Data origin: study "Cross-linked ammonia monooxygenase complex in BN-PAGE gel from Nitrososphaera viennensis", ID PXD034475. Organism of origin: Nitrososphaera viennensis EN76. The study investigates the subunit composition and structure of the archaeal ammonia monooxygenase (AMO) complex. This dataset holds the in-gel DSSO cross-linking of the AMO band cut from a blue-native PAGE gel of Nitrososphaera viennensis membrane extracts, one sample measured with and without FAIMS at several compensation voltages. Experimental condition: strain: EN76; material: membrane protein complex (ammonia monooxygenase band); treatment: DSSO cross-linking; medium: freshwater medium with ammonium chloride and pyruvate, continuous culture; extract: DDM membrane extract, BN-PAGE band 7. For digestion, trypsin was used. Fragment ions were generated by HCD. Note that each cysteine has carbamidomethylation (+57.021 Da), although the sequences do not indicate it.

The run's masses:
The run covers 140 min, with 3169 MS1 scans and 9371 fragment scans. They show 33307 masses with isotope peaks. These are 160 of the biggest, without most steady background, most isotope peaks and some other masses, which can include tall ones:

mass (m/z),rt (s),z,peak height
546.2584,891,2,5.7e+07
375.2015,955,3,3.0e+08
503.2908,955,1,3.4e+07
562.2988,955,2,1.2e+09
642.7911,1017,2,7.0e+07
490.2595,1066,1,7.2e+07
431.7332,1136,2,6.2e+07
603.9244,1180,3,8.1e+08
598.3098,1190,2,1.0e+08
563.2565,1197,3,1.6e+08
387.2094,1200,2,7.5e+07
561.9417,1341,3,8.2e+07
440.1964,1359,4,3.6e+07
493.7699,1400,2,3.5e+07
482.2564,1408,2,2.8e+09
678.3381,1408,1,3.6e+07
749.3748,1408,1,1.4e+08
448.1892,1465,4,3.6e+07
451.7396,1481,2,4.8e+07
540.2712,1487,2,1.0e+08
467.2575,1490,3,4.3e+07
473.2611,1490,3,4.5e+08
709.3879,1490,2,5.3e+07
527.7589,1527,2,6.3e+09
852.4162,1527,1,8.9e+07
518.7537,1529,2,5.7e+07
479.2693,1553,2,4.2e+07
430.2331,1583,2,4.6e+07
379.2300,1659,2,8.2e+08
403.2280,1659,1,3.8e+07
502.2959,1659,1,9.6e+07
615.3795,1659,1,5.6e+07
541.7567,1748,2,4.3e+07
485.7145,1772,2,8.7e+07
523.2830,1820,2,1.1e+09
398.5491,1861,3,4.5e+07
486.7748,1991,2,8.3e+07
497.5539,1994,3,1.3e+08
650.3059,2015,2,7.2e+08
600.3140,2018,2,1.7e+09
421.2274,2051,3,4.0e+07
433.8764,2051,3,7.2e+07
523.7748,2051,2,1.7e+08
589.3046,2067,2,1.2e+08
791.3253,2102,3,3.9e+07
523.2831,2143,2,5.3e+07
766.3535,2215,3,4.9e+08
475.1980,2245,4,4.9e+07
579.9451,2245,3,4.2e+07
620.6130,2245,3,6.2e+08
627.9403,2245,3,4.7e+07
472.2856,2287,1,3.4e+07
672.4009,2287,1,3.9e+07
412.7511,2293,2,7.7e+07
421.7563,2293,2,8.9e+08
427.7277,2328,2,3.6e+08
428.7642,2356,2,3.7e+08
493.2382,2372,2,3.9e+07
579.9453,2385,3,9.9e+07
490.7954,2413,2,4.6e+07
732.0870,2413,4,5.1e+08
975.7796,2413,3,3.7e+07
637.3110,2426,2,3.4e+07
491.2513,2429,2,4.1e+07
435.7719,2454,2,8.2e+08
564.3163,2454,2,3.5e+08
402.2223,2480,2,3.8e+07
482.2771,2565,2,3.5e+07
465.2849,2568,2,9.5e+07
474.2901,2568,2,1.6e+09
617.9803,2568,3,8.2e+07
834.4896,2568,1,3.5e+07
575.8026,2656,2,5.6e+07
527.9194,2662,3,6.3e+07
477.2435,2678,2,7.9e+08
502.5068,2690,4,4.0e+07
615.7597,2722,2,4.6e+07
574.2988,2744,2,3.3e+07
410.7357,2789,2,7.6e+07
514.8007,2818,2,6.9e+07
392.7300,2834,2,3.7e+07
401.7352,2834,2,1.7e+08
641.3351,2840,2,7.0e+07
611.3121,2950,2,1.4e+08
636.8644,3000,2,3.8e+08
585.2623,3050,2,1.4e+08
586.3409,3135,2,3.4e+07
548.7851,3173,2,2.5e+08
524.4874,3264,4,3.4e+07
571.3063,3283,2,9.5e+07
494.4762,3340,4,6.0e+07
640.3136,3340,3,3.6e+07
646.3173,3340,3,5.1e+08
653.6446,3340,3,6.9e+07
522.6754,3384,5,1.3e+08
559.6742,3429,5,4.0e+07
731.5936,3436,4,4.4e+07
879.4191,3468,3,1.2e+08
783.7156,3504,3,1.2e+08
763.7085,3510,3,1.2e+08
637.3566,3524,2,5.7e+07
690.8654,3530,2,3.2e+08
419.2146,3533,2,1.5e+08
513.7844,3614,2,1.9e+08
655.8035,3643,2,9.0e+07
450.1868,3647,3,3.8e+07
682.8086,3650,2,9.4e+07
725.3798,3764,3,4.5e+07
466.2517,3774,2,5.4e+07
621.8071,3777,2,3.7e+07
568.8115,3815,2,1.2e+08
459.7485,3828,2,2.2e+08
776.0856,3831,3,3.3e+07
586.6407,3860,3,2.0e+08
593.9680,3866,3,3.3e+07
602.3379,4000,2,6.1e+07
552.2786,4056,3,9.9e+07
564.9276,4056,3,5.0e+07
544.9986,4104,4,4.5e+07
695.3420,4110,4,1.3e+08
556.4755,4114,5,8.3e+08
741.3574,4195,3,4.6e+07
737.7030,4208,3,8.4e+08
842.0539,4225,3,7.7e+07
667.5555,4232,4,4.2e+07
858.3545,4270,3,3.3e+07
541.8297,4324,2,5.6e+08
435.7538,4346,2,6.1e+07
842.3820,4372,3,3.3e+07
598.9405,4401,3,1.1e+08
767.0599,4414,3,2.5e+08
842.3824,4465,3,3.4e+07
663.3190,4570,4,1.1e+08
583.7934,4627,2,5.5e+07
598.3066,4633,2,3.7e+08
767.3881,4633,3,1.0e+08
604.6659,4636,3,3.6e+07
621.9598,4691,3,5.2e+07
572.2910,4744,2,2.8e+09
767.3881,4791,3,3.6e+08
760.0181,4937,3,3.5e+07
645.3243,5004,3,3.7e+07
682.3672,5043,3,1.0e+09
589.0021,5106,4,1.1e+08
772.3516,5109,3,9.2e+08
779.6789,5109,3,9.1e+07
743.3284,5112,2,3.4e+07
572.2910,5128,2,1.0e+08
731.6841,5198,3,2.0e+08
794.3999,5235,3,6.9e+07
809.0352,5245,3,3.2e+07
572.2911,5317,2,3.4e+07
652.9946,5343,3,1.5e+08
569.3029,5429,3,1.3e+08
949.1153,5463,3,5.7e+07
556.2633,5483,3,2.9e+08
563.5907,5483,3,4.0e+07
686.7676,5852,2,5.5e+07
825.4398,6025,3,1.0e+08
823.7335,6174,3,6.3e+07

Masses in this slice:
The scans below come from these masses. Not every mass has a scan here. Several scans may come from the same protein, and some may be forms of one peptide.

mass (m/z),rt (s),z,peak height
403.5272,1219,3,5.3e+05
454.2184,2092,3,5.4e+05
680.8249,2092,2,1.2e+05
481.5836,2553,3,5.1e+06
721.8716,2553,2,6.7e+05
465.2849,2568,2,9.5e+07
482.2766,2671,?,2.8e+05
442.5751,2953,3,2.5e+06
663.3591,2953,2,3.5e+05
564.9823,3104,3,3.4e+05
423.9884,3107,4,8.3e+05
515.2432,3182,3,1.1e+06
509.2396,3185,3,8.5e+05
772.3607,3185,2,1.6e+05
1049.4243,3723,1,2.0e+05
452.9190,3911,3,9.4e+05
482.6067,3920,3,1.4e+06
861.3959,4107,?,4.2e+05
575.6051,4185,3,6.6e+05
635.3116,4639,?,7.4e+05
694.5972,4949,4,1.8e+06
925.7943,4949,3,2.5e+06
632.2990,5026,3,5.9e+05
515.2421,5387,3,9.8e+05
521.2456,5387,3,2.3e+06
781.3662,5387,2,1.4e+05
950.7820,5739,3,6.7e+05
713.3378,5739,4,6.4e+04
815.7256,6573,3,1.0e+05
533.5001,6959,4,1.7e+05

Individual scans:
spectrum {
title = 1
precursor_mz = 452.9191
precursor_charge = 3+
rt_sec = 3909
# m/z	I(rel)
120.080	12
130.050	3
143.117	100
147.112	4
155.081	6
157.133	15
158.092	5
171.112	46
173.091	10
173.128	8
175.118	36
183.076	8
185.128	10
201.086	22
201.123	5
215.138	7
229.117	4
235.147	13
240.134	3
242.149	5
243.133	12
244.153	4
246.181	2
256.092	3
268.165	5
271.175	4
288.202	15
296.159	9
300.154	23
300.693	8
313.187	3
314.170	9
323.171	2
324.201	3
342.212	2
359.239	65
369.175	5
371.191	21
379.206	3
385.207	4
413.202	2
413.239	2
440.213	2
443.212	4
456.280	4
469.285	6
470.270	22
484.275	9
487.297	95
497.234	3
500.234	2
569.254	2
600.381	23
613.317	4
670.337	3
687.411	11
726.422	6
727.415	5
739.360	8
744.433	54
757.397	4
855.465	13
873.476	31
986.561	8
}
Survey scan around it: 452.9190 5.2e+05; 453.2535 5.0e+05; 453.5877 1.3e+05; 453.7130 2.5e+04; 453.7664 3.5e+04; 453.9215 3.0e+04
Peaks accounted for: 175.118 -> y1 +R, 288.202 -> y2 +I, 359.239 -> y3 +A, 487.297 -> y4 +Q, 244.153 -> y4^2, 600.381 -> y5 +L, 300.693 -> y5^2, 687.411 -> y6 +S, 744.433 -> y7 +G, 873.476 -> y8 +E, 986.561 -> y9 +L, 171.112 -> b2 +AV, 300.154 -> b3 +E, 371.191 -> b4 +A, 484.275 -> b5 +L, 613.317 -> b6 +E, 670.337 -> b7 +G, 158.092 -> y1-NH3, 271.175 -> y2-NH3, 342.212 -> y3-NH3, 469.285 -> y4-H2O, 470.270 -> y4-NH3, 726.422 -> y7-H2O, 855.465 -> y8-H2O, 739.360 -> b8-H2O, 143.117 -> a2, 456.280 -> a5, 157.133 -> internal AL-CO, 173.091 -> internal EA-CO, 173.128 -> internal SL-CO, 183.076 -> internal EA-H2O, 185.128 -> internal AL, 201.086 -> internal EA, 201.123 -> internal SL, 215.138 -> internal LE-CO, 229.117 -> internal VE, 242.149 -> internal LQ, 243.133 -> internal LE, 296.159 -> internal EAL-H2O, 313.187 -> internal LQA, 314.170 -> internal EAL, 413.239 -> internal VEAL, 443.212 -> internal EALE
Assignment: AVEALEGSLQAIR, near certain
Source protein: Rad50/SbcC-type AAA domain-containing protein (NVIE_009080, A0A060HHU9)

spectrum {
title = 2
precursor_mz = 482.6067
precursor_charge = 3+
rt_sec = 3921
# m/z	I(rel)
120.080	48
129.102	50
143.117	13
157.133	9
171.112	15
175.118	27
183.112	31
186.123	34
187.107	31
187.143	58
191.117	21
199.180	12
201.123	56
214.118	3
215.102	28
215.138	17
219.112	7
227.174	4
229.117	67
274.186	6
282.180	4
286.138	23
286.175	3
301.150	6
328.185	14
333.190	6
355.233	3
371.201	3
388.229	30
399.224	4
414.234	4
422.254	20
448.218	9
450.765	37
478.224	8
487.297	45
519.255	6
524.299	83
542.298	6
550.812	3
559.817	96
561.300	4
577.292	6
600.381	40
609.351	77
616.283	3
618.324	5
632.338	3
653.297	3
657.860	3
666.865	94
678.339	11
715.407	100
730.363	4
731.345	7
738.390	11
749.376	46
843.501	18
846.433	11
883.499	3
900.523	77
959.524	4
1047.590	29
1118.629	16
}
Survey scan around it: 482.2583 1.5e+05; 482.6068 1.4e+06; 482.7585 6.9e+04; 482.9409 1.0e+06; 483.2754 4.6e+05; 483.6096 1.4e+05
Peaks accounted for: 175.118 -> y1 +R, 274.186 -> y2 +V, 388.229 -> y3 +N, 487.297 -> y4 +V, 600.381 -> y5 +I, 715.407 -> y6 +D, 843.501 -> y7 +K, 422.254 -> y7^2, 900.523 -> y8 +G, 450.765 -> y8^2, 1047.590 -> y9 +F, 524.299 -> y9^2, 1118.629 -> y10 +A, 559.817 -> y10^2, 609.351 -> y11^2 +V, 666.865 -> y12^2 +D, 229.117 -> b2 +LD, 328.185 -> b3 +V, 399.224 -> b4 +A, 846.433 -> b8, 959.524 -> b9 +I, 371.201 -> y3-NH3, 883.499 -> y8-NH3, 550.812 -> y10-H2O^2, 657.860 -> y12-H2O^2, 201.123 -> a2, 143.117 -> internal VA-CO, 171.112 -> internal VA, 186.123 -> internal GK, 187.107 -> internal DV-CO, 191.117 -> internal AF-CO, 214.118 -> internal VN, 215.102 -> internal DV, 219.112 -> internal AF, 286.138 -> internal DVA, 301.150 -> internal GKD, 333.190 -> internal FGK, 414.234 -> internal GKDI, 448.218 -> internal FGKD, 120.080 -> F immonium
Assignment: LDVAFGKDIVNVR, near certain
Source protein: DUF432 domain-containing protein (NVIE_000120, A0A060HBN5)

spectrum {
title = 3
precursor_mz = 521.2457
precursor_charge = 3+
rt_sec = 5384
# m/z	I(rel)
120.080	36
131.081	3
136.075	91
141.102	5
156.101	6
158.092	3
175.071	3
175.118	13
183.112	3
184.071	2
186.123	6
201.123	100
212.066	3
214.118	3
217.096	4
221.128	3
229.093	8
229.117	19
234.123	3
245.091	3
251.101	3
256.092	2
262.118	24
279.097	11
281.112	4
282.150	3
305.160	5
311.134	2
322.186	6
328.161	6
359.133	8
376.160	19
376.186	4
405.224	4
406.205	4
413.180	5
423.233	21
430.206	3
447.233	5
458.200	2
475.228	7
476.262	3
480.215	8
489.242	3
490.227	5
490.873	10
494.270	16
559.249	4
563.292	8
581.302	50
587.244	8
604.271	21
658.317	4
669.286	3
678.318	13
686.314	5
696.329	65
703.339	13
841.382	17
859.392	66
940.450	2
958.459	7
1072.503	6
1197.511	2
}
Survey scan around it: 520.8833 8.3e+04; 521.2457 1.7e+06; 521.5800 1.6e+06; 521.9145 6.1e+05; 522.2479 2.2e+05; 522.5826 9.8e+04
Peaks accounted for: 175.118 -> y1 +R, 322.186 -> y2 +F, 423.233 -> y3 +T, 494.270 -> y4 +A, 581.302 -> y5 +S, 696.329 -> y6 +D, 859.392 -> y7 +Y, 958.459 -> y8 +V, 1072.503 -> y9 +N, 229.117 -> b2 +DI, 376.186 -> b3 +F, 490.227 -> b4 +N, 604.271 -> b5 +N, 703.339 -> b6 +V, 158.092 -> y1-NH3, 305.160 -> y2-NH3, 405.224 -> y3-H2O, 406.205 -> y3-NH3, 476.262 -> y4-H2O, 563.292 -> y5-H2O, 282.150 -> y5-H2O^2, 678.318 -> y6-H2O, 841.382 -> y7-H2O, 940.450 -> y8-H2O, 587.244 -> b5-NH3, 686.314 -> b6-NH3, 201.123 -> a2, 186.123 -> internal NV-CO, 214.118 -> internal NV, 229.093 -> internal NN, 234.123 -> internal FN-CO, 251.101 -> internal YD-CO, 262.118 -> internal FN, 279.097 -> internal YD, 328.161 -> internal NNV, 376.160 -> internal FNN, 475.228 -> internal FNNV, 489.242 -> internal IFNN, 120.080 -> F immonium, 136.075 -> Y immonium
Assignment: DIFNNVYDSATFR, near certain
Source protein: Peptide/opine/nickel ABC uptake transporter, substrate-binding protein (NVIE_016160, A0A060HK31)

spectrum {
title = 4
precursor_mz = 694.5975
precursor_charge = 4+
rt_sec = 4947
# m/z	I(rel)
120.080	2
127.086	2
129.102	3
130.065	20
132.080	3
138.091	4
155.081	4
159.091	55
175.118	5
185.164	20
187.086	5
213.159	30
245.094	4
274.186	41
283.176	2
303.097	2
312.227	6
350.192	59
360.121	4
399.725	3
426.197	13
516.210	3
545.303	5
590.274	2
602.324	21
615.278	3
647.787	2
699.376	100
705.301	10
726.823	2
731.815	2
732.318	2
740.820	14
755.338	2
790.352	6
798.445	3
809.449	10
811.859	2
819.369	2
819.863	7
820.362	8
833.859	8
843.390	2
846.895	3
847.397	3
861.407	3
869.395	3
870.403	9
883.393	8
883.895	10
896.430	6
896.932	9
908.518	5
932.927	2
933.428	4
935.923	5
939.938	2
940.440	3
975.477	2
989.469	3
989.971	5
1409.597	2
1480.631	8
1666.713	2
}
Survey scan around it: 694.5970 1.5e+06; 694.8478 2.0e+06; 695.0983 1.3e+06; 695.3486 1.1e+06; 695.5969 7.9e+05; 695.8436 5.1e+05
Peaks accounted for: 175.118 -> y1 +R, 274.186 -> y2 +V, 545.303 -> y5 +GVD, 602.324 -> y6 +G, 699.376 -> y7 +P, 350.192 -> y7^2, 798.445 -> y8 +V, 399.725 -> y8^2, 213.159 -> b2 +VI, 312.227 -> b3 +V, 896.430 -> b17^2, 989.469 -> b18^2 +W, 185.164 -> a2, 127.086 -> internal PG-CO, 155.081 -> internal PG, 245.094 -> internal PM(ox), 360.121 -> internal PM(ox)D, 426.197 -> internal PGGVD, 516.210 -> internal PM(ox)DGV, 615.278 -> internal PM(ox)DGVV, 159.091 -> W immonium, 896.932 -> b17^2 13C, 989.971 -> b18^2 13C
Assignment: VIVPM(ox)DGVVLDHAQDDAWVPGGVDVR, very likely
Source protein: DUF432 domain-containing protein (NVIE_000120, A0A060HBN5)

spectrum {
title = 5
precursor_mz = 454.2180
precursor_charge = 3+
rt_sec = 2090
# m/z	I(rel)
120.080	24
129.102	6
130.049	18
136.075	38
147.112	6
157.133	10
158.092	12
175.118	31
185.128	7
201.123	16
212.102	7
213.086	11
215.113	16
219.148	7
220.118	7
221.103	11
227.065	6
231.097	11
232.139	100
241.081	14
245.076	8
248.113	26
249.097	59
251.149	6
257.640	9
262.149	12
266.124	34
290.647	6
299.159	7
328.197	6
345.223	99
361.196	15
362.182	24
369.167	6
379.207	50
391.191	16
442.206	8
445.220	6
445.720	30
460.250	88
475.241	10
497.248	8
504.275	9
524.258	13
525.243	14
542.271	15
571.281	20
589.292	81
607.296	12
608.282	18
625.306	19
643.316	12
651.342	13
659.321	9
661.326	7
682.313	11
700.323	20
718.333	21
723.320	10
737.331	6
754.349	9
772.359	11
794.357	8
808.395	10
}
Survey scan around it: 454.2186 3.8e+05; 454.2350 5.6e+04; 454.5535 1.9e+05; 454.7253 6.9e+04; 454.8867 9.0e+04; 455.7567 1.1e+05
Peaks accounted for: 175.118 -> y1 +R, 232.139 -> y2 +G, 345.223 -> y3 +I, 460.250 -> y4 +D, 589.292 -> y5 +E, 718.333 -> y6 +E, 266.124 -> b2 +QH, 379.207 -> b3 +L, 542.271 -> b4 +Y, 643.316 -> b5 +T, 772.359 -> b6 +E, 158.092 -> y1-NH3, 215.113 -> y2-NH3, 328.197 -> y3-NH3, 571.281 -> y5-H2O, 700.323 -> y6-H2O, 608.282 -> y10-NH3^2, 248.113 -> b2-H2O, 249.097 -> b2-NH3, 361.196 -> b3-H2O, 362.182 -> b3-NH3, 524.258 -> b4-H2O, 525.243 -> b4-NH3, 625.306 -> b5-H2O, 754.349 -> b6-H2O, 213.086 -> internal TE-H2O, 227.065 -> internal ED-H2O, 231.097 -> internal TE, 245.076 -> internal ED, 251.149 -> internal HL, 136.075 -> Y immonium
Assignment: QHLYTEEDIGR, near certain
Source protein: Putative molybdopterin biosynthesis protein MoeB (NVIE_020560, A0A060HS36)

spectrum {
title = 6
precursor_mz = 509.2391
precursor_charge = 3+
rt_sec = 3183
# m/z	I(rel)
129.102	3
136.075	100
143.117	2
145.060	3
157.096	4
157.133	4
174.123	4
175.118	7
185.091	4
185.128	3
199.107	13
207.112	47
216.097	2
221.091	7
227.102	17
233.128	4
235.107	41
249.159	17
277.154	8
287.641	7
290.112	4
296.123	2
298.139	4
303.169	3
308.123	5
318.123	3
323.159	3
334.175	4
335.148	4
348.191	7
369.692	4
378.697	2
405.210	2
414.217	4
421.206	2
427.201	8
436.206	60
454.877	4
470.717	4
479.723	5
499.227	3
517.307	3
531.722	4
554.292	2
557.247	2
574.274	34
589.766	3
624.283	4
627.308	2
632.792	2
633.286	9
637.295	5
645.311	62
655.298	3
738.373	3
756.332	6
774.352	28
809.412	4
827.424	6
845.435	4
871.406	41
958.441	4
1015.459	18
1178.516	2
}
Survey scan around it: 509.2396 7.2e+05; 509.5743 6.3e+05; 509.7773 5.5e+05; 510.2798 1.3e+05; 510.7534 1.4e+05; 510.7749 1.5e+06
Peaks accounted for: 175.118 -> y1 +R, 335.148 -> y2 +C, 574.274 -> y5 +GT(-h2o)V, 287.641 -> y5^2, 645.311 -> y6 +A, 323.159 -> y6^2, 774.352 -> y7 +E, 871.406 -> y8 +P, 436.206 -> y8^2, 958.441 -> y9 +S, 479.723 -> y9^2, 1015.459 -> y10 +G, 1178.516 -> y11 +Y, 589.766 -> y11^2, 235.107 -> b2 +YA, 348.191 -> b3 +L, 318.123 -> y2-NH3, 557.247 -> y5-NH3, 427.201 -> y8-H2O^2, 470.717 -> y9-H2O^2, 499.227 -> y10-H2O^2, 637.295 -> b6-H2O, 207.112 -> a2, 145.060 -> internal GS, 157.096 -> internal SP-CO, 157.133 -> internal AL-CO, 185.091 -> internal SP, 185.128 -> internal AL, 199.107 -> internal PE-CO, 221.091 -> internal YG, 227.102 -> internal PE, 249.159 -> internal LY-CO, 277.154 -> internal LY, 290.112 -> internal YGS-H2O, 298.139 -> internal PEA, 308.123 -> internal YGS, 334.175 -> internal LYG, 405.210 -> internal ALYG, 421.206 -> internal LYGS, 136.075 -> Y immonium
Assignment: YALYGSPEAGT(-h2o)VCR, very likely
Source protein: DUF432 domain-containing protein (NVIE_000120, A0A060HBN5)

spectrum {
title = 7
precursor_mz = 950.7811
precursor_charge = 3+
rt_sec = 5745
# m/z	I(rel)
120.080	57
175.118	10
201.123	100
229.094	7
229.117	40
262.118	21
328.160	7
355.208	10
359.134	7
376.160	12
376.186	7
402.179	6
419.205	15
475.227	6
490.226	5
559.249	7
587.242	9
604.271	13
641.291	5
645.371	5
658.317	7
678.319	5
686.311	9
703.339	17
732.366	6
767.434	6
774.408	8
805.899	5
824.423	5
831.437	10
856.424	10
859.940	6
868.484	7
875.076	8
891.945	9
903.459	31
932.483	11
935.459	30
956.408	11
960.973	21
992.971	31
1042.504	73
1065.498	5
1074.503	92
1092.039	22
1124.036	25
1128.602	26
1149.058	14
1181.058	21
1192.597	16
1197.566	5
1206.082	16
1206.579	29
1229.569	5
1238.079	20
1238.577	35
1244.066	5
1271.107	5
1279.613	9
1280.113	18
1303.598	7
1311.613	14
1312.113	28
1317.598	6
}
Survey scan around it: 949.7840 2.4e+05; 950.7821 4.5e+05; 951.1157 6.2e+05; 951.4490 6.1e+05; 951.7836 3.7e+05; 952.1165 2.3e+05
Against scan 3, this peptide measures about 1288.61 Da heavier. Shared peaks include that scan's b2, b3, b4, b5, b6 and y1.
Peaks accounted for: 175.118 -> y1 +R, 419.205 -> y3 +PM(ox), 645.371 -> y5 +II, 774.408 -> y6 +E, 831.437 -> y7 +G, 932.483 -> y8 +T, 1192.597 -> y10 +PY, 732.366 -> y12^2 +RD, 805.899 -> y13^2 +F, 856.424 -> y14^2 +T, 891.945 -> y15^2 +A, 935.459 -> y16^2 +S, 992.971 -> y17^2 +D, 1074.503 -> y18^2 +Y, 1124.036 -> y19^2 +V, 1181.058 -> y20^2 +N, 1238.079 -> y21^2 +N, 1311.613 -> y22^2 +F, 229.117 -> b2 +DI, 376.186 -> b3 +F, 490.226 -> b4 +N, 604.271 -> b5 +N, 703.339 -> b6 +V, 355.208 -> y3-CH4SO, 402.179 -> y3-NH3, 767.434 -> y7-CH4SO, 868.484 -> y8-CH4SO, 1128.602 -> y10-CH4SO, 824.423 -> y14-CH4SO^2, 859.940 -> y15-CH4SO^2, 903.459 -> y16-CH4SO^2, 960.973 -> y17-CH4SO^2, 1042.504 -> y18-CH4SO^2, 1065.498 -> y18-H2O^2, 1092.039 -> y19-CH4SO^2, 1149.058 -> y20-CH4SO^2, 1206.082 -> y21-CH4SO^2, 1229.569 -> y21-NH3^2, 1279.613 -> y22-CH4SO^2, 587.242 -> b5-NH3, 686.311 -> b6-NH3, 201.123 -> a2, 229.094 -> internal NN, 262.118 -> internal FN, 328.160 -> internal NNV, 376.160 -> internal FNN, 475.227 -> internal FNNV, 120.080 -> F immonium, 1206.579 -> y21-CH4SO^2 13C, 1238.577 -> y21^2 13C, 1280.113 -> y22-CH4SO^2 13C, 1312.113 -> y22^2 13C
Assignment: DIFNNVYDSATFRDPYTGEIIPM(ox)R, near certain
Source protein: Peptide/opine/nickel ABC uptake transporter, substrate-binding protein (NVIE_016160, A0A060HK31)

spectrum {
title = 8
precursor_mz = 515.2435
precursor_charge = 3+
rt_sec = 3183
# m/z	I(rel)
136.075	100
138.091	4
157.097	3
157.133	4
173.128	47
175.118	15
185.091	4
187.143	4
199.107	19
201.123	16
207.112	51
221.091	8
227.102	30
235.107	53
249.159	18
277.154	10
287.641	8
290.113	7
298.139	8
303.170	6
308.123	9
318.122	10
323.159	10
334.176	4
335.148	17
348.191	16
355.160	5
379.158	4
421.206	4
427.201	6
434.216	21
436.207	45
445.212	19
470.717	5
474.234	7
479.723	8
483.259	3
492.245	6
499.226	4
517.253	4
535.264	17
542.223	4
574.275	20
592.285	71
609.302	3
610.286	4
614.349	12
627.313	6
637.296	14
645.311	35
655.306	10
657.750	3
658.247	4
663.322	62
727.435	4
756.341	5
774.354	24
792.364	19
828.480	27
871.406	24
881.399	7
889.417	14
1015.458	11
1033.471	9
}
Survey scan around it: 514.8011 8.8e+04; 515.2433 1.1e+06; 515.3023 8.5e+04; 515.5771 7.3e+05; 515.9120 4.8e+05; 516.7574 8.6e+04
Relative to scan 6, this peptide measures about 18.01 Da heavier. The peaks in common include that scan's b2, b3, y1 and y2. Moved by the same mass, divided by the ion's charge: scan 6's y5 to 592.285, y6 to 663.322, y7 to 792.364, y8 to 889.417, y8^2 to 445.212.
Peaks accounted for: 175.118 -> y1 +R, 335.148 -> y2 +C, 434.216 -> y3 +V, 535.264 -> y4 +T, 592.285 -> y5 +G, 663.322 -> y6 +A, 792.364 -> y7 +E, 889.417 -> y8 +P, 445.212 -> y8^2, 1033.471 -> y10 +GS, 235.107 -> b2 +YA, 348.191 -> b3 +L, 655.306 -> b6 +YGS, 881.399 -> b8 +PE, 318.122 -> y2-NH3, 517.253 -> y4-H2O, 574.275 -> y5-H2O, 287.641 -> y5-H2O^2, 645.311 -> y6-H2O, 323.159 -> y6-H2O^2, 774.354 -> y7-H2O, 871.406 -> y8-H2O, 436.207 -> y8-H2O^2, 479.723 -> y9-H2O^2, 1015.458 -> y10-H2O, 637.296 -> b6-H2O, 207.112 -> a2, 627.313 -> a6, 157.097 -> internal SP-CO, 173.128 -> internal TV-CO, 185.091 -> internal SP, 199.107 -> internal PE-CO, 201.123 -> internal TV, 221.091 -> internal YG, 227.102 -> internal PE, 249.159 -> internal LY-CO, 277.154 -> internal LY, 290.113 -> internal YGS-H2O, 298.139 -> internal PEA, 308.123 -> internal YGS, 334.176 -> internal LYG, 355.160 -> internal PEAG, 421.206 -> internal LYGS, 136.075 -> Y immonium
Assignment: YALYGSPEAGTVCR, near certain
Source protein: DUF432 domain-containing protein (NVIE_000120, A0A060HBN5)

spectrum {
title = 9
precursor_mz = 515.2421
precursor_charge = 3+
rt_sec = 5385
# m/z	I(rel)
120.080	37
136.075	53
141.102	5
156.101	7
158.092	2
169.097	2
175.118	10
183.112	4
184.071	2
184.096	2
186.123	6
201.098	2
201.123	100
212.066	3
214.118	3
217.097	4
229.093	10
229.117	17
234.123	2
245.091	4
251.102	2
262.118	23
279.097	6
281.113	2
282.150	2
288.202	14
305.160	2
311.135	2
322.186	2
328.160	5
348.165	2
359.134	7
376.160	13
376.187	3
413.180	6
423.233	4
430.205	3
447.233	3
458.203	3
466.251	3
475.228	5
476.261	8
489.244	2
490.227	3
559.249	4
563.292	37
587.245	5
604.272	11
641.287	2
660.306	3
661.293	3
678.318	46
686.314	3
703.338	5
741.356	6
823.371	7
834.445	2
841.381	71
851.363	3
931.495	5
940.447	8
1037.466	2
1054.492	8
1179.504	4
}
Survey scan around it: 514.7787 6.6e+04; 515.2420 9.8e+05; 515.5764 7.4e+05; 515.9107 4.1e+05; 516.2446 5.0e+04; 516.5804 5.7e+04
Peaks accounted for: 175.118 -> y1 +R, 322.186 -> y2 +F, 423.233 -> y3 +T, 563.292 -> y5 +S(-h2o)A, 282.150 -> y5^2, 678.318 -> y6 +D, 841.381 -> y7 +Y, 940.447 -> y8 +V, 1054.492 -> y9 +N, 229.117 -> b2 +DI, 376.187 -> b3 +F, 490.227 -> b4 +N, 604.272 -> b5 +N, 703.338 -> b6 +V, 158.092 -> y1-NH3, 305.160 -> y2-NH3, 476.261 -> y4-H2O, 660.306 -> y6-H2O, 661.293 -> y6-NH3, 823.371 -> y7-H2O, 1037.466 -> y9-NH3, 587.245 -> b5-NH3, 686.314 -> b6-NH3, 201.123 -> a2, 186.123 -> internal NV-CO, 201.098 -> internal NN-CO, 214.118 -> internal NV, 229.093 -> internal NN, 234.123 -> internal FN-CO, 251.102 -> internal YD-CO, 262.118 -> internal FN, 279.097 -> internal YD, 328.160 -> internal NNV, 376.160 -> internal FNN, 475.228 -> internal FNNV, 489.244 -> internal IFNN, 120.080 -> F immonium, 136.075 -> Y immonium
Assignment: DIFNNVYDS(-h2o)ATFR, toss-up; or DIFNNVYDSAT(-h2o)FR, long shot
Source protein: Peptide/opine/nickel ABC uptake transporter, substrate-binding protein (NVIE_016160, A0A060HK31), if the peptide is right

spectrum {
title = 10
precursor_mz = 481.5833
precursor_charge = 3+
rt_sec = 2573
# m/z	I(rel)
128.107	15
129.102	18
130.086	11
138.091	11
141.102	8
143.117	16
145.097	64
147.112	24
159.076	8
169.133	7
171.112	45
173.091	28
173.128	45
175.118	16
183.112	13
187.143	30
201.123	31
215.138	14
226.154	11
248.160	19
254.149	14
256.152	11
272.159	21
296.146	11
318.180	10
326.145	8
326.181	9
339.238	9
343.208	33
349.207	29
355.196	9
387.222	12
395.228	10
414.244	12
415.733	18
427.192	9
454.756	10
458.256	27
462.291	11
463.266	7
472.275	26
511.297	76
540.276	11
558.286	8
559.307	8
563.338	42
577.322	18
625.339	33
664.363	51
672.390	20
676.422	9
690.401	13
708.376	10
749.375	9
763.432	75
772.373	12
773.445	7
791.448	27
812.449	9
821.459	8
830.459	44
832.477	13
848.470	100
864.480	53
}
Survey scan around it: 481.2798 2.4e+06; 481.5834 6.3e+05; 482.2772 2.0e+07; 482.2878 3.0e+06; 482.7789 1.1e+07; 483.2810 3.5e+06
Peaks accounted for: 175.118 -> y1 +R, 343.208 -> y3 +PA, 414.244 -> y4 +A, 511.297 -> y5 +P, 256.152 -> y5^2, 625.339 -> y6 +N, 772.373 -> y7 +M(ox), 173.091 -> b2 +TA, 558.286 -> b7, 326.181 -> y3-NH3, 708.376 -> y7-CH4SO, 821.459 -> y8-CH4SO, 427.192 -> b6-H2O, 540.276 -> b7-H2O, 145.097 -> a2
Assignment: TAGSAGLLM(ox)NPAPAR, near certain
Source protein: Peptide/opine/nickel ABC uptake transporter, substrate-binding protein (NVIE_016160, A0A060HK31)

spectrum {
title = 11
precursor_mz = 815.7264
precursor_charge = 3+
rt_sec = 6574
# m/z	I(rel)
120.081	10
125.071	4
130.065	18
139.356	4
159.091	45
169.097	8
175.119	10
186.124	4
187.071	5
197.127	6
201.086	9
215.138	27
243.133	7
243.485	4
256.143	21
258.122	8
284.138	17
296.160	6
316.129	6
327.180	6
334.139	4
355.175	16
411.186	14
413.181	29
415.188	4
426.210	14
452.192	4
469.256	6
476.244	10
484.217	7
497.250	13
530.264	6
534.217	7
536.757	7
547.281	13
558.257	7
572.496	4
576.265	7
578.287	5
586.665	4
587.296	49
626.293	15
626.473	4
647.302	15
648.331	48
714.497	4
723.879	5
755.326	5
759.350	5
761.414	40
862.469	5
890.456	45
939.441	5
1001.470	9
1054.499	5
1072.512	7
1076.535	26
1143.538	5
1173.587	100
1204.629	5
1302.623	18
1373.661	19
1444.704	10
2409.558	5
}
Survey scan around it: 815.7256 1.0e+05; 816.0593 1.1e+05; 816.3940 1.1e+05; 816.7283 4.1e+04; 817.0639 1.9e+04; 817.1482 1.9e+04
Peaks accounted for: 175.119 -> y1 +R, 476.244 -> y4 +ATE, 547.281 -> y5 +A, 648.331 -> y6 +T, 761.414 -> y7 +I, 890.456 -> y8 +E, 1076.535 -> y9 +W, 1173.587 -> y10 +P, 587.296 -> y10^2, 1302.623 -> y11 +E, 1373.661 -> y12 +A, 1444.704 -> y13 +A, 243.133 -> b2 +EI, 576.265 -> b5 +ADF, 647.302 -> b6 +A, 1001.470 -> b9 +PAW, 1072.512 -> b10 +A, 1143.538 -> b11 +A, 578.287 -> y10-H2O^2, 296.160 -> b3-H2O, 411.186 -> b4-H2O, 558.257 -> b5-H2O, 1054.499 -> b10-H2O, 215.138 -> a2, 169.097 -> internal AP, 187.071 -> internal AD, 201.086 -> internal AE, 256.143 -> internal PW-CO, 258.122 -> internal AW, 284.138 -> internal PW, 316.129 -> internal WE, 334.139 -> internal ADF, 355.175 -> internal PAW, 413.181 -> internal EPW, 426.210 -> internal APAW, 484.217 -> internal AEPW, 497.250 -> internal PAWAA, 530.264 -> internal WEIT, 626.293 -> internal PAWAAE, 120.081 -> F immonium, 159.091 -> W immonium
Assignment: EIADFAPAWAAEPWEITAATER, near certain
Source protein: Peptide/opine/nickel ABC uptake transporter, substrate-binding protein (NVIE_016160, A0A060HK31)

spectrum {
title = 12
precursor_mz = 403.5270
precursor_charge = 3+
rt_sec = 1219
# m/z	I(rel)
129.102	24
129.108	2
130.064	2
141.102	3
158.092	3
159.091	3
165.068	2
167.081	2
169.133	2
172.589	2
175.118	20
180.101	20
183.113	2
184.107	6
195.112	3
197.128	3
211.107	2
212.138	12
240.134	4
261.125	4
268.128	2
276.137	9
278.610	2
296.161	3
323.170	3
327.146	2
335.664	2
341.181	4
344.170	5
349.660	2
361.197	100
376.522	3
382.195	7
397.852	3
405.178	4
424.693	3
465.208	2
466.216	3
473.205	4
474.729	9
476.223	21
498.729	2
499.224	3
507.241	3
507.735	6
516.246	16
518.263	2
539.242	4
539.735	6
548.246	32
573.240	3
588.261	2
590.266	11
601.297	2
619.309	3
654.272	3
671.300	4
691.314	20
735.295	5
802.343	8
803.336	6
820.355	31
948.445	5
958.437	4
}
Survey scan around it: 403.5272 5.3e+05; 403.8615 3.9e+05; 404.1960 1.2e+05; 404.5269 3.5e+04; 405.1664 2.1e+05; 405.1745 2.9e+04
Peaks accounted for: 175.118 -> y1 +R, 361.197 -> y2 +W, 476.223 -> y3 +D, 590.266 -> y4 +N, 691.314 -> y5 +T, 820.355 -> y6 +E, 948.445 -> y7 +K, 474.729 -> y7^2, 548.246 -> y8^2 +M(ox), 261.125 -> b2 +IM(ox), 195.112 -> b3^2 +K, 518.263 -> b4 +E, 619.309 -> b5 +T, 424.693 -> b7^2 +ND, 158.092 -> y1-NH3, 344.170 -> y2-NH3, 172.589 -> y2-NH3^2, 573.240 -> y4-NH3, 802.343 -> y6-H2O, 803.336 -> y6-NH3, 466.216 -> y7-NH3^2, 516.246 -> y8-CH4SO^2, 539.242 -> y8-H2O^2, 539.735 -> y8-NH3^2, 197.128 -> b2-CH4SO, 601.297 -> b5-H2O, 382.195 -> prec-CH4SO^3, 397.852 -> prec-NH3^3, 276.137 -> internal M(ox)K, 405.178 -> internal M(ox)KE, 159.091 -> W immonium
Assignment: IM(ox)KETNDWR, near certain
Source protein: Putative membrane protein (NVIE_013870, A0A060HPZ7)

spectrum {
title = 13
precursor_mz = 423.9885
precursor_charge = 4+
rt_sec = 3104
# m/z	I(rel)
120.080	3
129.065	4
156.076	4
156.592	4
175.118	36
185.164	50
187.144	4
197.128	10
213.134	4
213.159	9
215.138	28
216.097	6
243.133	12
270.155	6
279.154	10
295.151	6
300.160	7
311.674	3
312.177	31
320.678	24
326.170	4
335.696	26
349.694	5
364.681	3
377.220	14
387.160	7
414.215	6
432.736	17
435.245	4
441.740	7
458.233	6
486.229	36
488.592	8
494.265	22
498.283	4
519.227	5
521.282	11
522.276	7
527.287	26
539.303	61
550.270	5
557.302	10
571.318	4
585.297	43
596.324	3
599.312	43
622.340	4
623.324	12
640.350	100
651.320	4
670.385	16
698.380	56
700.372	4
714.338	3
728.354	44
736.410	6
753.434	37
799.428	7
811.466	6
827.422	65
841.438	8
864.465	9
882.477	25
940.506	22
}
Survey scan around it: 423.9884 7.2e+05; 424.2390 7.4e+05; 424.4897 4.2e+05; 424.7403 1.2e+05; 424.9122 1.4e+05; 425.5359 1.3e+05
Peaks accounted for: 175.118 -> y1 +R, 312.177 -> y2 +H, 156.592 -> y2^2, 213.134 -> y3^2 +L, 539.303 -> y4 +N, 270.155 -> y4^2, 640.350 -> y5 +T, 320.678 -> y5^2, 753.434 -> y6 +I, 377.220 -> y6^2, 882.477 -> y7 +E, 441.740 -> y7^2, 498.283 -> y8^2 +I, 494.265 -> y12^3, 527.287 -> y13^3 +V, 213.159 -> b2 +IV, 599.312 -> b5 +DRD, 300.160 -> b5^2, 698.380 -> b6 +V, 349.694 -> b6^2, 811.466 -> b7 +I, 940.506 -> b8 +E, 295.151 -> y2-NH3, 522.276 -> y4-NH3, 622.340 -> y5-H2O, 623.324 -> y5-NH3, 311.674 -> y5-H2O^2, 736.410 -> y6-NH3, 864.465 -> y7-H2O, 432.736 -> y7-H2O^2, 596.324 -> y10-H2O^2, 185.164 -> a2, 571.318 -> a5, 670.385 -> a6, 187.144 -> internal IT-CO, 197.128 -> internal IT-H2O, 215.138 -> internal IT, 216.097 -> internal TN, 243.133 -> internal IE, 387.160 -> internal DRD, 486.229 -> internal VDRD
Assignment: IVDRDVIEITNLHR, near certain
Source protein: Putative molybdopterin biosynthesis protein MoeB (NVIE_020560, A0A060HS36)

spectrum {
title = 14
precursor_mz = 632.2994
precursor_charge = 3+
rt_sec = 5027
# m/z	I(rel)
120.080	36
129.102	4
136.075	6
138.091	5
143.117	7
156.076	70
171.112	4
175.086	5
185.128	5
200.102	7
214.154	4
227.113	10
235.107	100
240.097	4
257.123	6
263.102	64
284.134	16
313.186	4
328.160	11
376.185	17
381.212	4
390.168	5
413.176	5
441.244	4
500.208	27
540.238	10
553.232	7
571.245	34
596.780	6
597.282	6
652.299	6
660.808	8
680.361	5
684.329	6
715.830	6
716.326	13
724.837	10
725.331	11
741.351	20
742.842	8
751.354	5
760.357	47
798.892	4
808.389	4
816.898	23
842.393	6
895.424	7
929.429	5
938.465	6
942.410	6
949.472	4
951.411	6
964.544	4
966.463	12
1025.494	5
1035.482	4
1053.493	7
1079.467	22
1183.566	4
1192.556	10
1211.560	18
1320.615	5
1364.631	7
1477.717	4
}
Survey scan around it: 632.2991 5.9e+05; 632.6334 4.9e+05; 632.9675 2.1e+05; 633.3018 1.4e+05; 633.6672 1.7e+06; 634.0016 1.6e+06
Peaks accounted for: nothing assigned
Assignment: unassigned

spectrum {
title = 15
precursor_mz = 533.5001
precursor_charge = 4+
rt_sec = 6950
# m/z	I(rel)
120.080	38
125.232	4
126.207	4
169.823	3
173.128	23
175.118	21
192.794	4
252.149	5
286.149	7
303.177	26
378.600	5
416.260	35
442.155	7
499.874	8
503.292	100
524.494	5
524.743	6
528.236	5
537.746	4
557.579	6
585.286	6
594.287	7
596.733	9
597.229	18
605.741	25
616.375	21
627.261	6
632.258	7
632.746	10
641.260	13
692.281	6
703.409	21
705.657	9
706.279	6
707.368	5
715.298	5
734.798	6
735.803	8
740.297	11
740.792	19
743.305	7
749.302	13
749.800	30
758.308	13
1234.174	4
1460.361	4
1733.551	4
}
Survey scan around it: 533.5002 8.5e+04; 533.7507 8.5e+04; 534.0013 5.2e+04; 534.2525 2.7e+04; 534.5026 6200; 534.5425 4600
Peaks accounted for: 175.118 -> y1 +R, 303.177 -> y2 +Q, 416.260 -> y3 +L, 503.292 -> y4 +S, 252.149 -> y4^2, 616.375 -> y5 +L, 703.409 -> y6 +S, 537.746 -> y9^2 +D(ca)AF, 594.287 -> y10^2 +I, 707.368 -> y12^2 +LL, 286.149 -> y2-NH3, 585.286 -> y10-H2O^2, 442.155 -> b4-H2O, 120.080 -> F immonium
Assignment: QSEDEELLIDAFSLSLQR, carrying a calcium ion in place of two protons (+37.947 Da) at an undetermined site, very likely
Source protein: DUF432 domain-containing protein (NVIE_000120, A0A060HBN5)

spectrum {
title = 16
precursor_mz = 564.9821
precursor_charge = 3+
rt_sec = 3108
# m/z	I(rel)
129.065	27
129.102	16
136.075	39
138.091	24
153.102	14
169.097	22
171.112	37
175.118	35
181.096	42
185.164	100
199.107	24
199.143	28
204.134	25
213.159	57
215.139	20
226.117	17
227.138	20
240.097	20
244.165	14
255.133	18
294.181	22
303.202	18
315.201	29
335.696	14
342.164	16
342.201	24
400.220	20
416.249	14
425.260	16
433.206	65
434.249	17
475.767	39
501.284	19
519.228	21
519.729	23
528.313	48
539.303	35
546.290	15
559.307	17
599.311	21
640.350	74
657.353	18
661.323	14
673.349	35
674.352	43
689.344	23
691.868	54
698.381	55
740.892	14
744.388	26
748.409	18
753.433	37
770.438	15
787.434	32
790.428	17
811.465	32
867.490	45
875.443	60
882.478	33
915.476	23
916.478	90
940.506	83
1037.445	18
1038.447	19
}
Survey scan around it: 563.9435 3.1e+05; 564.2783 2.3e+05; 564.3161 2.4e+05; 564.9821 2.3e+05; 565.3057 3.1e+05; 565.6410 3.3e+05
Same neutral mass as scan 13, at another charge and at about the same time. Recurring here: scan 13's b6, b7, b8, y1, y4, y5, y6 and y7.
Peaks accounted for: 175.118 -> y1 +R, 425.260 -> y3 +LH, 539.303 -> y4 +N, 640.350 -> y5 +T, 753.433 -> y6 +I, 882.478 -> y7 +E, 740.892 -> y12^2, 790.428 -> y13^2 +V, 213.159 -> b2 +IV, 599.311 -> b5 +DRD, 698.381 -> b6 +V, 811.465 -> b7 +I, 940.506 -> b8 +E, 185.164 -> a2, 559.307 -> prec-NH3^3, 342.201 -> internal VIE
Assignment: IVDRDVIEITNLHR, near certain
Source protein: Putative molybdopterin biosynthesis protein MoeB (NVIE_020560, A0A060HS36)

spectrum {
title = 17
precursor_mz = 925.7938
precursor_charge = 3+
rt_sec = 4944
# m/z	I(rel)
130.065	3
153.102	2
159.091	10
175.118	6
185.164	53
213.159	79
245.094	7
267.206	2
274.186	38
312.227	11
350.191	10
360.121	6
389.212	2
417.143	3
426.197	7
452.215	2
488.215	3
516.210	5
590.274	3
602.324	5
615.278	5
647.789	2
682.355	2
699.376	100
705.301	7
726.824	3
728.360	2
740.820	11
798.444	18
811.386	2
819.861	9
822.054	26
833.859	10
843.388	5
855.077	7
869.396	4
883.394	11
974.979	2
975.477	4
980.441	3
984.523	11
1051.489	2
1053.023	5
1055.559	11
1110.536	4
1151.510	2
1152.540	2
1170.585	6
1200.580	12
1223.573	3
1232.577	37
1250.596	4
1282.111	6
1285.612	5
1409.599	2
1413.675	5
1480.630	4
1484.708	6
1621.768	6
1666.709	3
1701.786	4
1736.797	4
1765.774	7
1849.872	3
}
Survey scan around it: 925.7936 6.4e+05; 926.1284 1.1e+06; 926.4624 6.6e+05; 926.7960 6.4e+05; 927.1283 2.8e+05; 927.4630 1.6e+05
Same neutral mass as scan 4, in a different charge state and at about the same time. The peaks in common include that scan's b2, b3, y1, y2, y6, y7, y7^2 and y8.
Peaks accounted for: 175.118 -> y1 +R, 274.186 -> y2 +V, 389.212 -> y3 +D, 602.324 -> y6 +GGV, 699.376 -> y7 +P, 350.191 -> y7^2, 798.444 -> y8 +V, 984.523 -> y9 +W, 1055.559 -> y10 +A, 1170.585 -> y11 +D, 1285.612 -> y12 +D, 1413.675 -> y13 +Q, 1484.708 -> y14 +A, 1621.768 -> y15 +H, 811.386 -> y15^2, 1736.797 -> y16 +D, 1849.872 -> y17 +L, 974.979 -> y18^2 +V, 1053.023 -> y20^2 +GV, 1110.536 -> y21^2 +D, 1232.577 -> y23^2 +PM(ox), 822.054 -> y23^3, 1282.111 -> y24^2 +V, 855.077 -> y24^3, 213.159 -> b2 +VI, 312.227 -> b3 +V, 728.360 -> b7, 682.355 -> y7-NH3, 1200.580 -> y23-CH4SO^2, 1223.573 -> y23-H2O^2, 185.164 -> a2, 245.094 -> internal PM(ox), 360.121 -> internal PM(ox)D, 417.143 -> internal PM(ox)DG, 426.197 -> internal PGGVD, 516.210 -> internal PM(ox)DGV, 615.278 -> internal PM(ox)DGVV, 159.091 -> W immonium, 975.477 -> y18^2 13C
Assignment: VIVPM(ox)DGVVLDHAQDDAWVPGGVDVR, near certain
Source protein: DUF432 domain-containing protein (NVIE_000120, A0A060HBN5)

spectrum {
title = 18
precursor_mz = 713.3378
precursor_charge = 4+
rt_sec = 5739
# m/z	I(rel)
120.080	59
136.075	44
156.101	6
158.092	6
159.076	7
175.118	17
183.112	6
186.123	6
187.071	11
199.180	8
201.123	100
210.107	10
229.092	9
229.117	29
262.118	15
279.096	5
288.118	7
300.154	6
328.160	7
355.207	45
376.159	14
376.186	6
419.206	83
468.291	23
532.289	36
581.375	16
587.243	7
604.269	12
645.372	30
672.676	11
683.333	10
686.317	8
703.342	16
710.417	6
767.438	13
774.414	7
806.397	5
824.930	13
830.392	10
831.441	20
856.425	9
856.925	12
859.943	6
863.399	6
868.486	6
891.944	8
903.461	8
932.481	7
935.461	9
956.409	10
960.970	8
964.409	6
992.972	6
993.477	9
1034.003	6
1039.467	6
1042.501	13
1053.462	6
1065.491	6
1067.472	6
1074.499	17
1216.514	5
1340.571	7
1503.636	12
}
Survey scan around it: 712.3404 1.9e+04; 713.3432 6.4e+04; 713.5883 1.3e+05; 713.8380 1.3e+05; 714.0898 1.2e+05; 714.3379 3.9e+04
The same neutral mass as scan 7, at another charge and at about the same time. Shared peaks include scan 7's y6, y7, y8, y14^2, y15^2, y16^2, y17^2 and y18^2.
Peaks accounted for: 175.118 -> y1 +R, 419.206 -> y3 +PM(ox), 210.107 -> y3^2, 532.289 -> y4 +I, 645.372 -> y5 +I, 774.414 -> y6 +E, 831.441 -> y7 +G, 932.481 -> y8 +T, 856.425 -> y14^2, 891.944 -> y15^2 +A, 935.461 -> y16^2 +S, 992.972 -> y17^2 +D, 1074.499 -> y18^2 +Y, 229.117 -> b2 +DI, 376.186 -> b3 +F, 604.269 -> b5 +NN, 703.342 -> b6 +V, 158.092 -> y1-NH3, 355.207 -> y3-CH4SO, 468.291 -> y4-CH4SO, 581.375 -> y5-CH4SO, 710.417 -> y6-CH4SO, 767.438 -> y7-CH4SO, 868.486 -> y8-CH4SO, 859.943 -> y15-CH4SO^2, 903.461 -> y16-CH4SO^2, 960.970 -> y17-CH4SO^2, 1042.501 -> y18-CH4SO^2, 1065.491 -> y18-H2O^2, 587.243 -> b5-NH3, 686.317 -> b6-NH3, 964.409 -> b8-NH3, 201.123 -> a2, 159.076 -> internal SA, 187.071 -> internal GE, 229.092 -> internal NN, 262.118 -> internal FN, 279.096 -> internal YD, 288.118 -> internal TGE, 300.154 -> internal GEI, 328.160 -> internal NNV, 376.159 -> internal FNN, 120.080 -> F immonium, 136.075 -> Y immonium, 856.925 -> y14^2 13C, 993.477 -> y17^2 13C
Assignment: DIFNNVYDSATFRDPYTGEIIPM(ox)R, near certain
Source protein: Peptide/opine/nickel ABC uptake transporter, substrate-binding protein (NVIE_016160, A0A060HK31)

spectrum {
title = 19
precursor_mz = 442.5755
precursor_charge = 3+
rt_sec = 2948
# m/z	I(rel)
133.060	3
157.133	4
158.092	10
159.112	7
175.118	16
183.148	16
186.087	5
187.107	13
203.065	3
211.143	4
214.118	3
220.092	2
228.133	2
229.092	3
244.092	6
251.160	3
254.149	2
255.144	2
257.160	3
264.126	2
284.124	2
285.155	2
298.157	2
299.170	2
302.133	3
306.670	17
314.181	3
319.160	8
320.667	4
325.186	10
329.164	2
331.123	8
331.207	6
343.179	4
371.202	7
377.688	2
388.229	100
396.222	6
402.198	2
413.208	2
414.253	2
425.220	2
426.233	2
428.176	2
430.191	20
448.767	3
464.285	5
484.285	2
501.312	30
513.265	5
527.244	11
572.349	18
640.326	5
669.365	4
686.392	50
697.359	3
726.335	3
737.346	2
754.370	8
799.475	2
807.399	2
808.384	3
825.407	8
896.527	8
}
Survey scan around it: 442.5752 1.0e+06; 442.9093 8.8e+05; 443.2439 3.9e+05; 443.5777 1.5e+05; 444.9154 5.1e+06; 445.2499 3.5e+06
Peaks accounted for: 175.118 -> y1 +R, 331.207 -> y3 +GV, 388.229 -> y4 +G, 501.312 -> y5 +I, 251.160 -> y5^2, 572.349 -> y6 +A, 686.392 -> y7 +N, 799.475 -> y8 +I, 896.527 -> y9 +P, 448.767 -> y9^2, 187.107 -> b2 +VS, 302.133 -> b3 +D, 430.191 -> b4 +Q, 527.244 -> b5 +P, 640.326 -> b6 +I, 754.370 -> b7 +N, 825.407 -> b8 +A, 158.092 -> y1-NH3, 257.160 -> y2-NH3, 314.181 -> y3-NH3, 371.202 -> y4-NH3, 484.285 -> y5-NH3, 669.365 -> y7-NH3, 284.124 -> b3-H2O, 737.346 -> b7-NH3, 807.399 -> b8-H2O, 808.384 -> b8-NH3, 159.112 -> a2, 402.198 -> a4, 183.148 -> internal PI-CO, 186.087 -> internal NA, 203.065 -> internal SD, 211.143 -> internal PI, 214.118 -> internal GGV, 228.133 -> internal IN, 244.092 -> internal DQ, 299.170 -> internal INA, 325.186 -> internal PIN, 331.123 -> internal SDQ, 396.222 -> internal PINA, 428.176 -> internal SDQP
Assignment: VSDQPINAIGGVR, near certain
Source protein: A-type ATP synthase subunit E (atpE, A0A060HIZ5)

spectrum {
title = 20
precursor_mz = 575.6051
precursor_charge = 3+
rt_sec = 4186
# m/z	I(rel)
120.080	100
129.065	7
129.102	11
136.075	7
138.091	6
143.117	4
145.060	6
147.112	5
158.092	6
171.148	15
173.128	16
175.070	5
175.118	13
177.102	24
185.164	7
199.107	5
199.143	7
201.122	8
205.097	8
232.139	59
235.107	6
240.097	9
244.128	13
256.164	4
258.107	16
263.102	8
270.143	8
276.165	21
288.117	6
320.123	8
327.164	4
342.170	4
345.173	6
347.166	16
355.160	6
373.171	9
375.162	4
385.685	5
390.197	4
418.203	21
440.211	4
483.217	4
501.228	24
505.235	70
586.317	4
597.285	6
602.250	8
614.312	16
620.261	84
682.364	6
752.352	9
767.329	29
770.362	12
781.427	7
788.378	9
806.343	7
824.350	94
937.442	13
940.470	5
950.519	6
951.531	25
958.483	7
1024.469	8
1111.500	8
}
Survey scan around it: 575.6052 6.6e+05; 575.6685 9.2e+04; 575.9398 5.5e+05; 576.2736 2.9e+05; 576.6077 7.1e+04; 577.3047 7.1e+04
Peaks accounted for: 175.118 -> y1 +R, 232.139 -> y2 +G, 347.166 -> y3 +D, 418.203 -> y4 +A, 505.235 -> y5 +S, 620.261 -> y6 +D, 767.329 -> y7 +F, 824.350 -> y8 +G, 937.442 -> y9 +L, 1024.469 -> y10 +S, 1111.500 -> y11 +S, 145.060 -> b2 +SG, 244.128 -> b3 +V, 373.171 -> b4 +E, 501.228 -> b5 +Q, 614.312 -> b6 +I, 788.378 -> b8 +SS, 958.483 -> b10 +LG, 158.092 -> y1-NH3, 602.250 -> y6-H2O, 375.162 -> y7-H2O^2, 806.343 -> y8-H2O, 355.160 -> b4-H2O, 483.217 -> b5-H2O, 597.285 -> b6-NH3, 770.362 -> b8-H2O, 940.470 -> b10-H2O, 345.173 -> a4, 586.317 -> a6, 173.128 -> internal IS-CO, 175.070 -> internal SS, 177.102 -> internal GF-CO, 201.122 -> internal IS, 205.097 -> internal GF, 235.107 -> internal FD-CO, 240.097 -> internal EQ-H2O, 258.107 -> internal EQ, 263.102 -> internal FD, 320.123 -> internal GFD, 120.080 -> F immonium
Assignment: SGVEQISSLGFDSADGR, near certain
Source protein: Rad50/SbcC-type AAA domain-containing protein (NVIE_009080, A0A060HHU9)

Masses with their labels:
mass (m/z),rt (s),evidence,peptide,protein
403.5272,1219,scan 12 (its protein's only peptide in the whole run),IM(ox)KETNDWR,Putative membrane protein (A0A060HPZ7) (rests on one peptide)
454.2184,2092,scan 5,QHLYTEEDIGR,Putative molybdopterin biosynthesis protein MoeB (A0A060HS36)
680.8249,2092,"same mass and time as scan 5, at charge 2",QHLYTEEDIGR,Putative molybdopterin biosynthesis protein MoeB (A0A060HS36)
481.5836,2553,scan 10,TAGSAGLLM(ox)NPAPAR,"Peptide/opine/nickel ABC uptake transporter, substrate-binding protein (A0A060HK31)"
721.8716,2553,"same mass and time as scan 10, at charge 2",TAGSAGLLM(ox)NPAPAR,"Peptide/opine/nickel ABC uptake transporter, substrate-binding protein (A0A060HK31)"
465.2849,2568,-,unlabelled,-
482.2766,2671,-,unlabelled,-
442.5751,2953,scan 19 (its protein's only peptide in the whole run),VSDQPINAIGGVR,atpE (rests on one peptide)
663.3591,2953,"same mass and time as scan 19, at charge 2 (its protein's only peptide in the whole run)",VSDQPINAIGGVR,atpE (rests on one peptide)
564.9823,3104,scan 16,IVDRDVIEITNLHR,Putative molybdopterin biosynthesis protein MoeB (A0A060HS36)
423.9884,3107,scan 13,IVDRDVIEITNLHR,Putative molybdopterin biosynthesis protein MoeB (A0A060HS36)
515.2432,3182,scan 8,YALYGSPEAGTVCR,DUF432 domain-containing protein (A0A060HBN5)
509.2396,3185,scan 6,YALYGSPEAGT(-h2o)VCR,DUF432 domain-containing protein (A0A060HBN5)
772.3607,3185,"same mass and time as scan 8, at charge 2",YALYGSPEAGTVCR,DUF432 domain-containing protein (A0A060HBN5)
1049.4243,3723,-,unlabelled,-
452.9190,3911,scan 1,AVEALEGSLQAIR,Rad50/SbcC-type AAA domain-containing protein (A0A060HHU9)
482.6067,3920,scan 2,LDVAFGKDIVNVR,DUF432 domain-containing protein (A0A060HBN5)
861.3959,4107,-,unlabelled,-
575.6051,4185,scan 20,SGVEQISSLGFDSADGR,Rad50/SbcC-type AAA domain-containing protein (A0A060HHU9)
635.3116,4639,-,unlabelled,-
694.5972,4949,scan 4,VIVPM(ox)DGVVLDHAQDDAWVPGGVDVR,DUF432 domain-containing protein (A0A060HBN5)
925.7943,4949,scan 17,VIVPM(ox)DGVVLDHAQDDAWVPGGVDVR,DUF432 domain-containing protein (A0A060HBN5)
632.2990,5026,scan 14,unlabelled,-
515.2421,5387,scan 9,DIFNNVYDS(-h2o)ATFR (only a guess),"Peptide/opine/nickel ABC uptake transporter, substrate-binding protein (A0A060HK31), if the peptide is right"
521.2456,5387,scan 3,DIFNNVYDSATFR,"Peptide/opine/nickel ABC uptake transporter, substrate-binding protein (A0A060HK31)"
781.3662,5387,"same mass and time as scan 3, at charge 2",DIFNNVYDSATFR,"Peptide/opine/nickel ABC uptake transporter, substrate-binding protein (A0A060HK31)"
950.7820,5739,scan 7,DIFNNVYDSATFRDPYTGEIIPM(ox)R,"Peptide/opine/nickel ABC uptake transporter, substrate-binding protein (A0A060HK31)"
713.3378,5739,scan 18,DIFNNVYDSATFRDPYTGEIIPM(ox)R,"Peptide/opine/nickel ABC uptake transporter, substrate-binding protein (A0A060HK31)"
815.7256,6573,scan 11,EIADFAPAWAAEPWEITAATER,"Peptide/opine/nickel ABC uptake transporter, substrate-binding protein (A0A060HK31)"
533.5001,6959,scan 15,QSEDEELLIDAFSLSLQR + a calcium ion in place of two protons (+37.947 Da) (site open),DUF432 domain-containing protein (A0A060HBN5)

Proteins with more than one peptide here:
- Scans 1 and 20: 2 peptides of Rad50/SbcC-type AAA domain-containing protein (NVIE_009080, A0A060HHU9). These scans cover residues 437-453 and 941-953 of its 1120 residues.
- Scans 2, 4, 6, 8, 15 and 17: 4 peptides of DUF432 domain-containing protein (NVIE_000120, A0A060HBN5). These scans cover residues 139-170 and 210-248 of its 276 residues.
- Scans 3, 7, 10, 11 and 18: 4 peptides of Peptide/opine/nickel ABC uptake transporter, substrate-binding protein (NVIE_016160, A0A060HK31). These scans cover residues 103-117, 423-446 and 570-591 of its 1045 residues. Scan 9 may belong here too.
- Scans 5, 13 and 16: 2 peptides of Putative molybdopterin biosynthesis protein MoeB (NVIE_020560, A0A060HS36). These scans cover residues 151-175 of its 443 residues.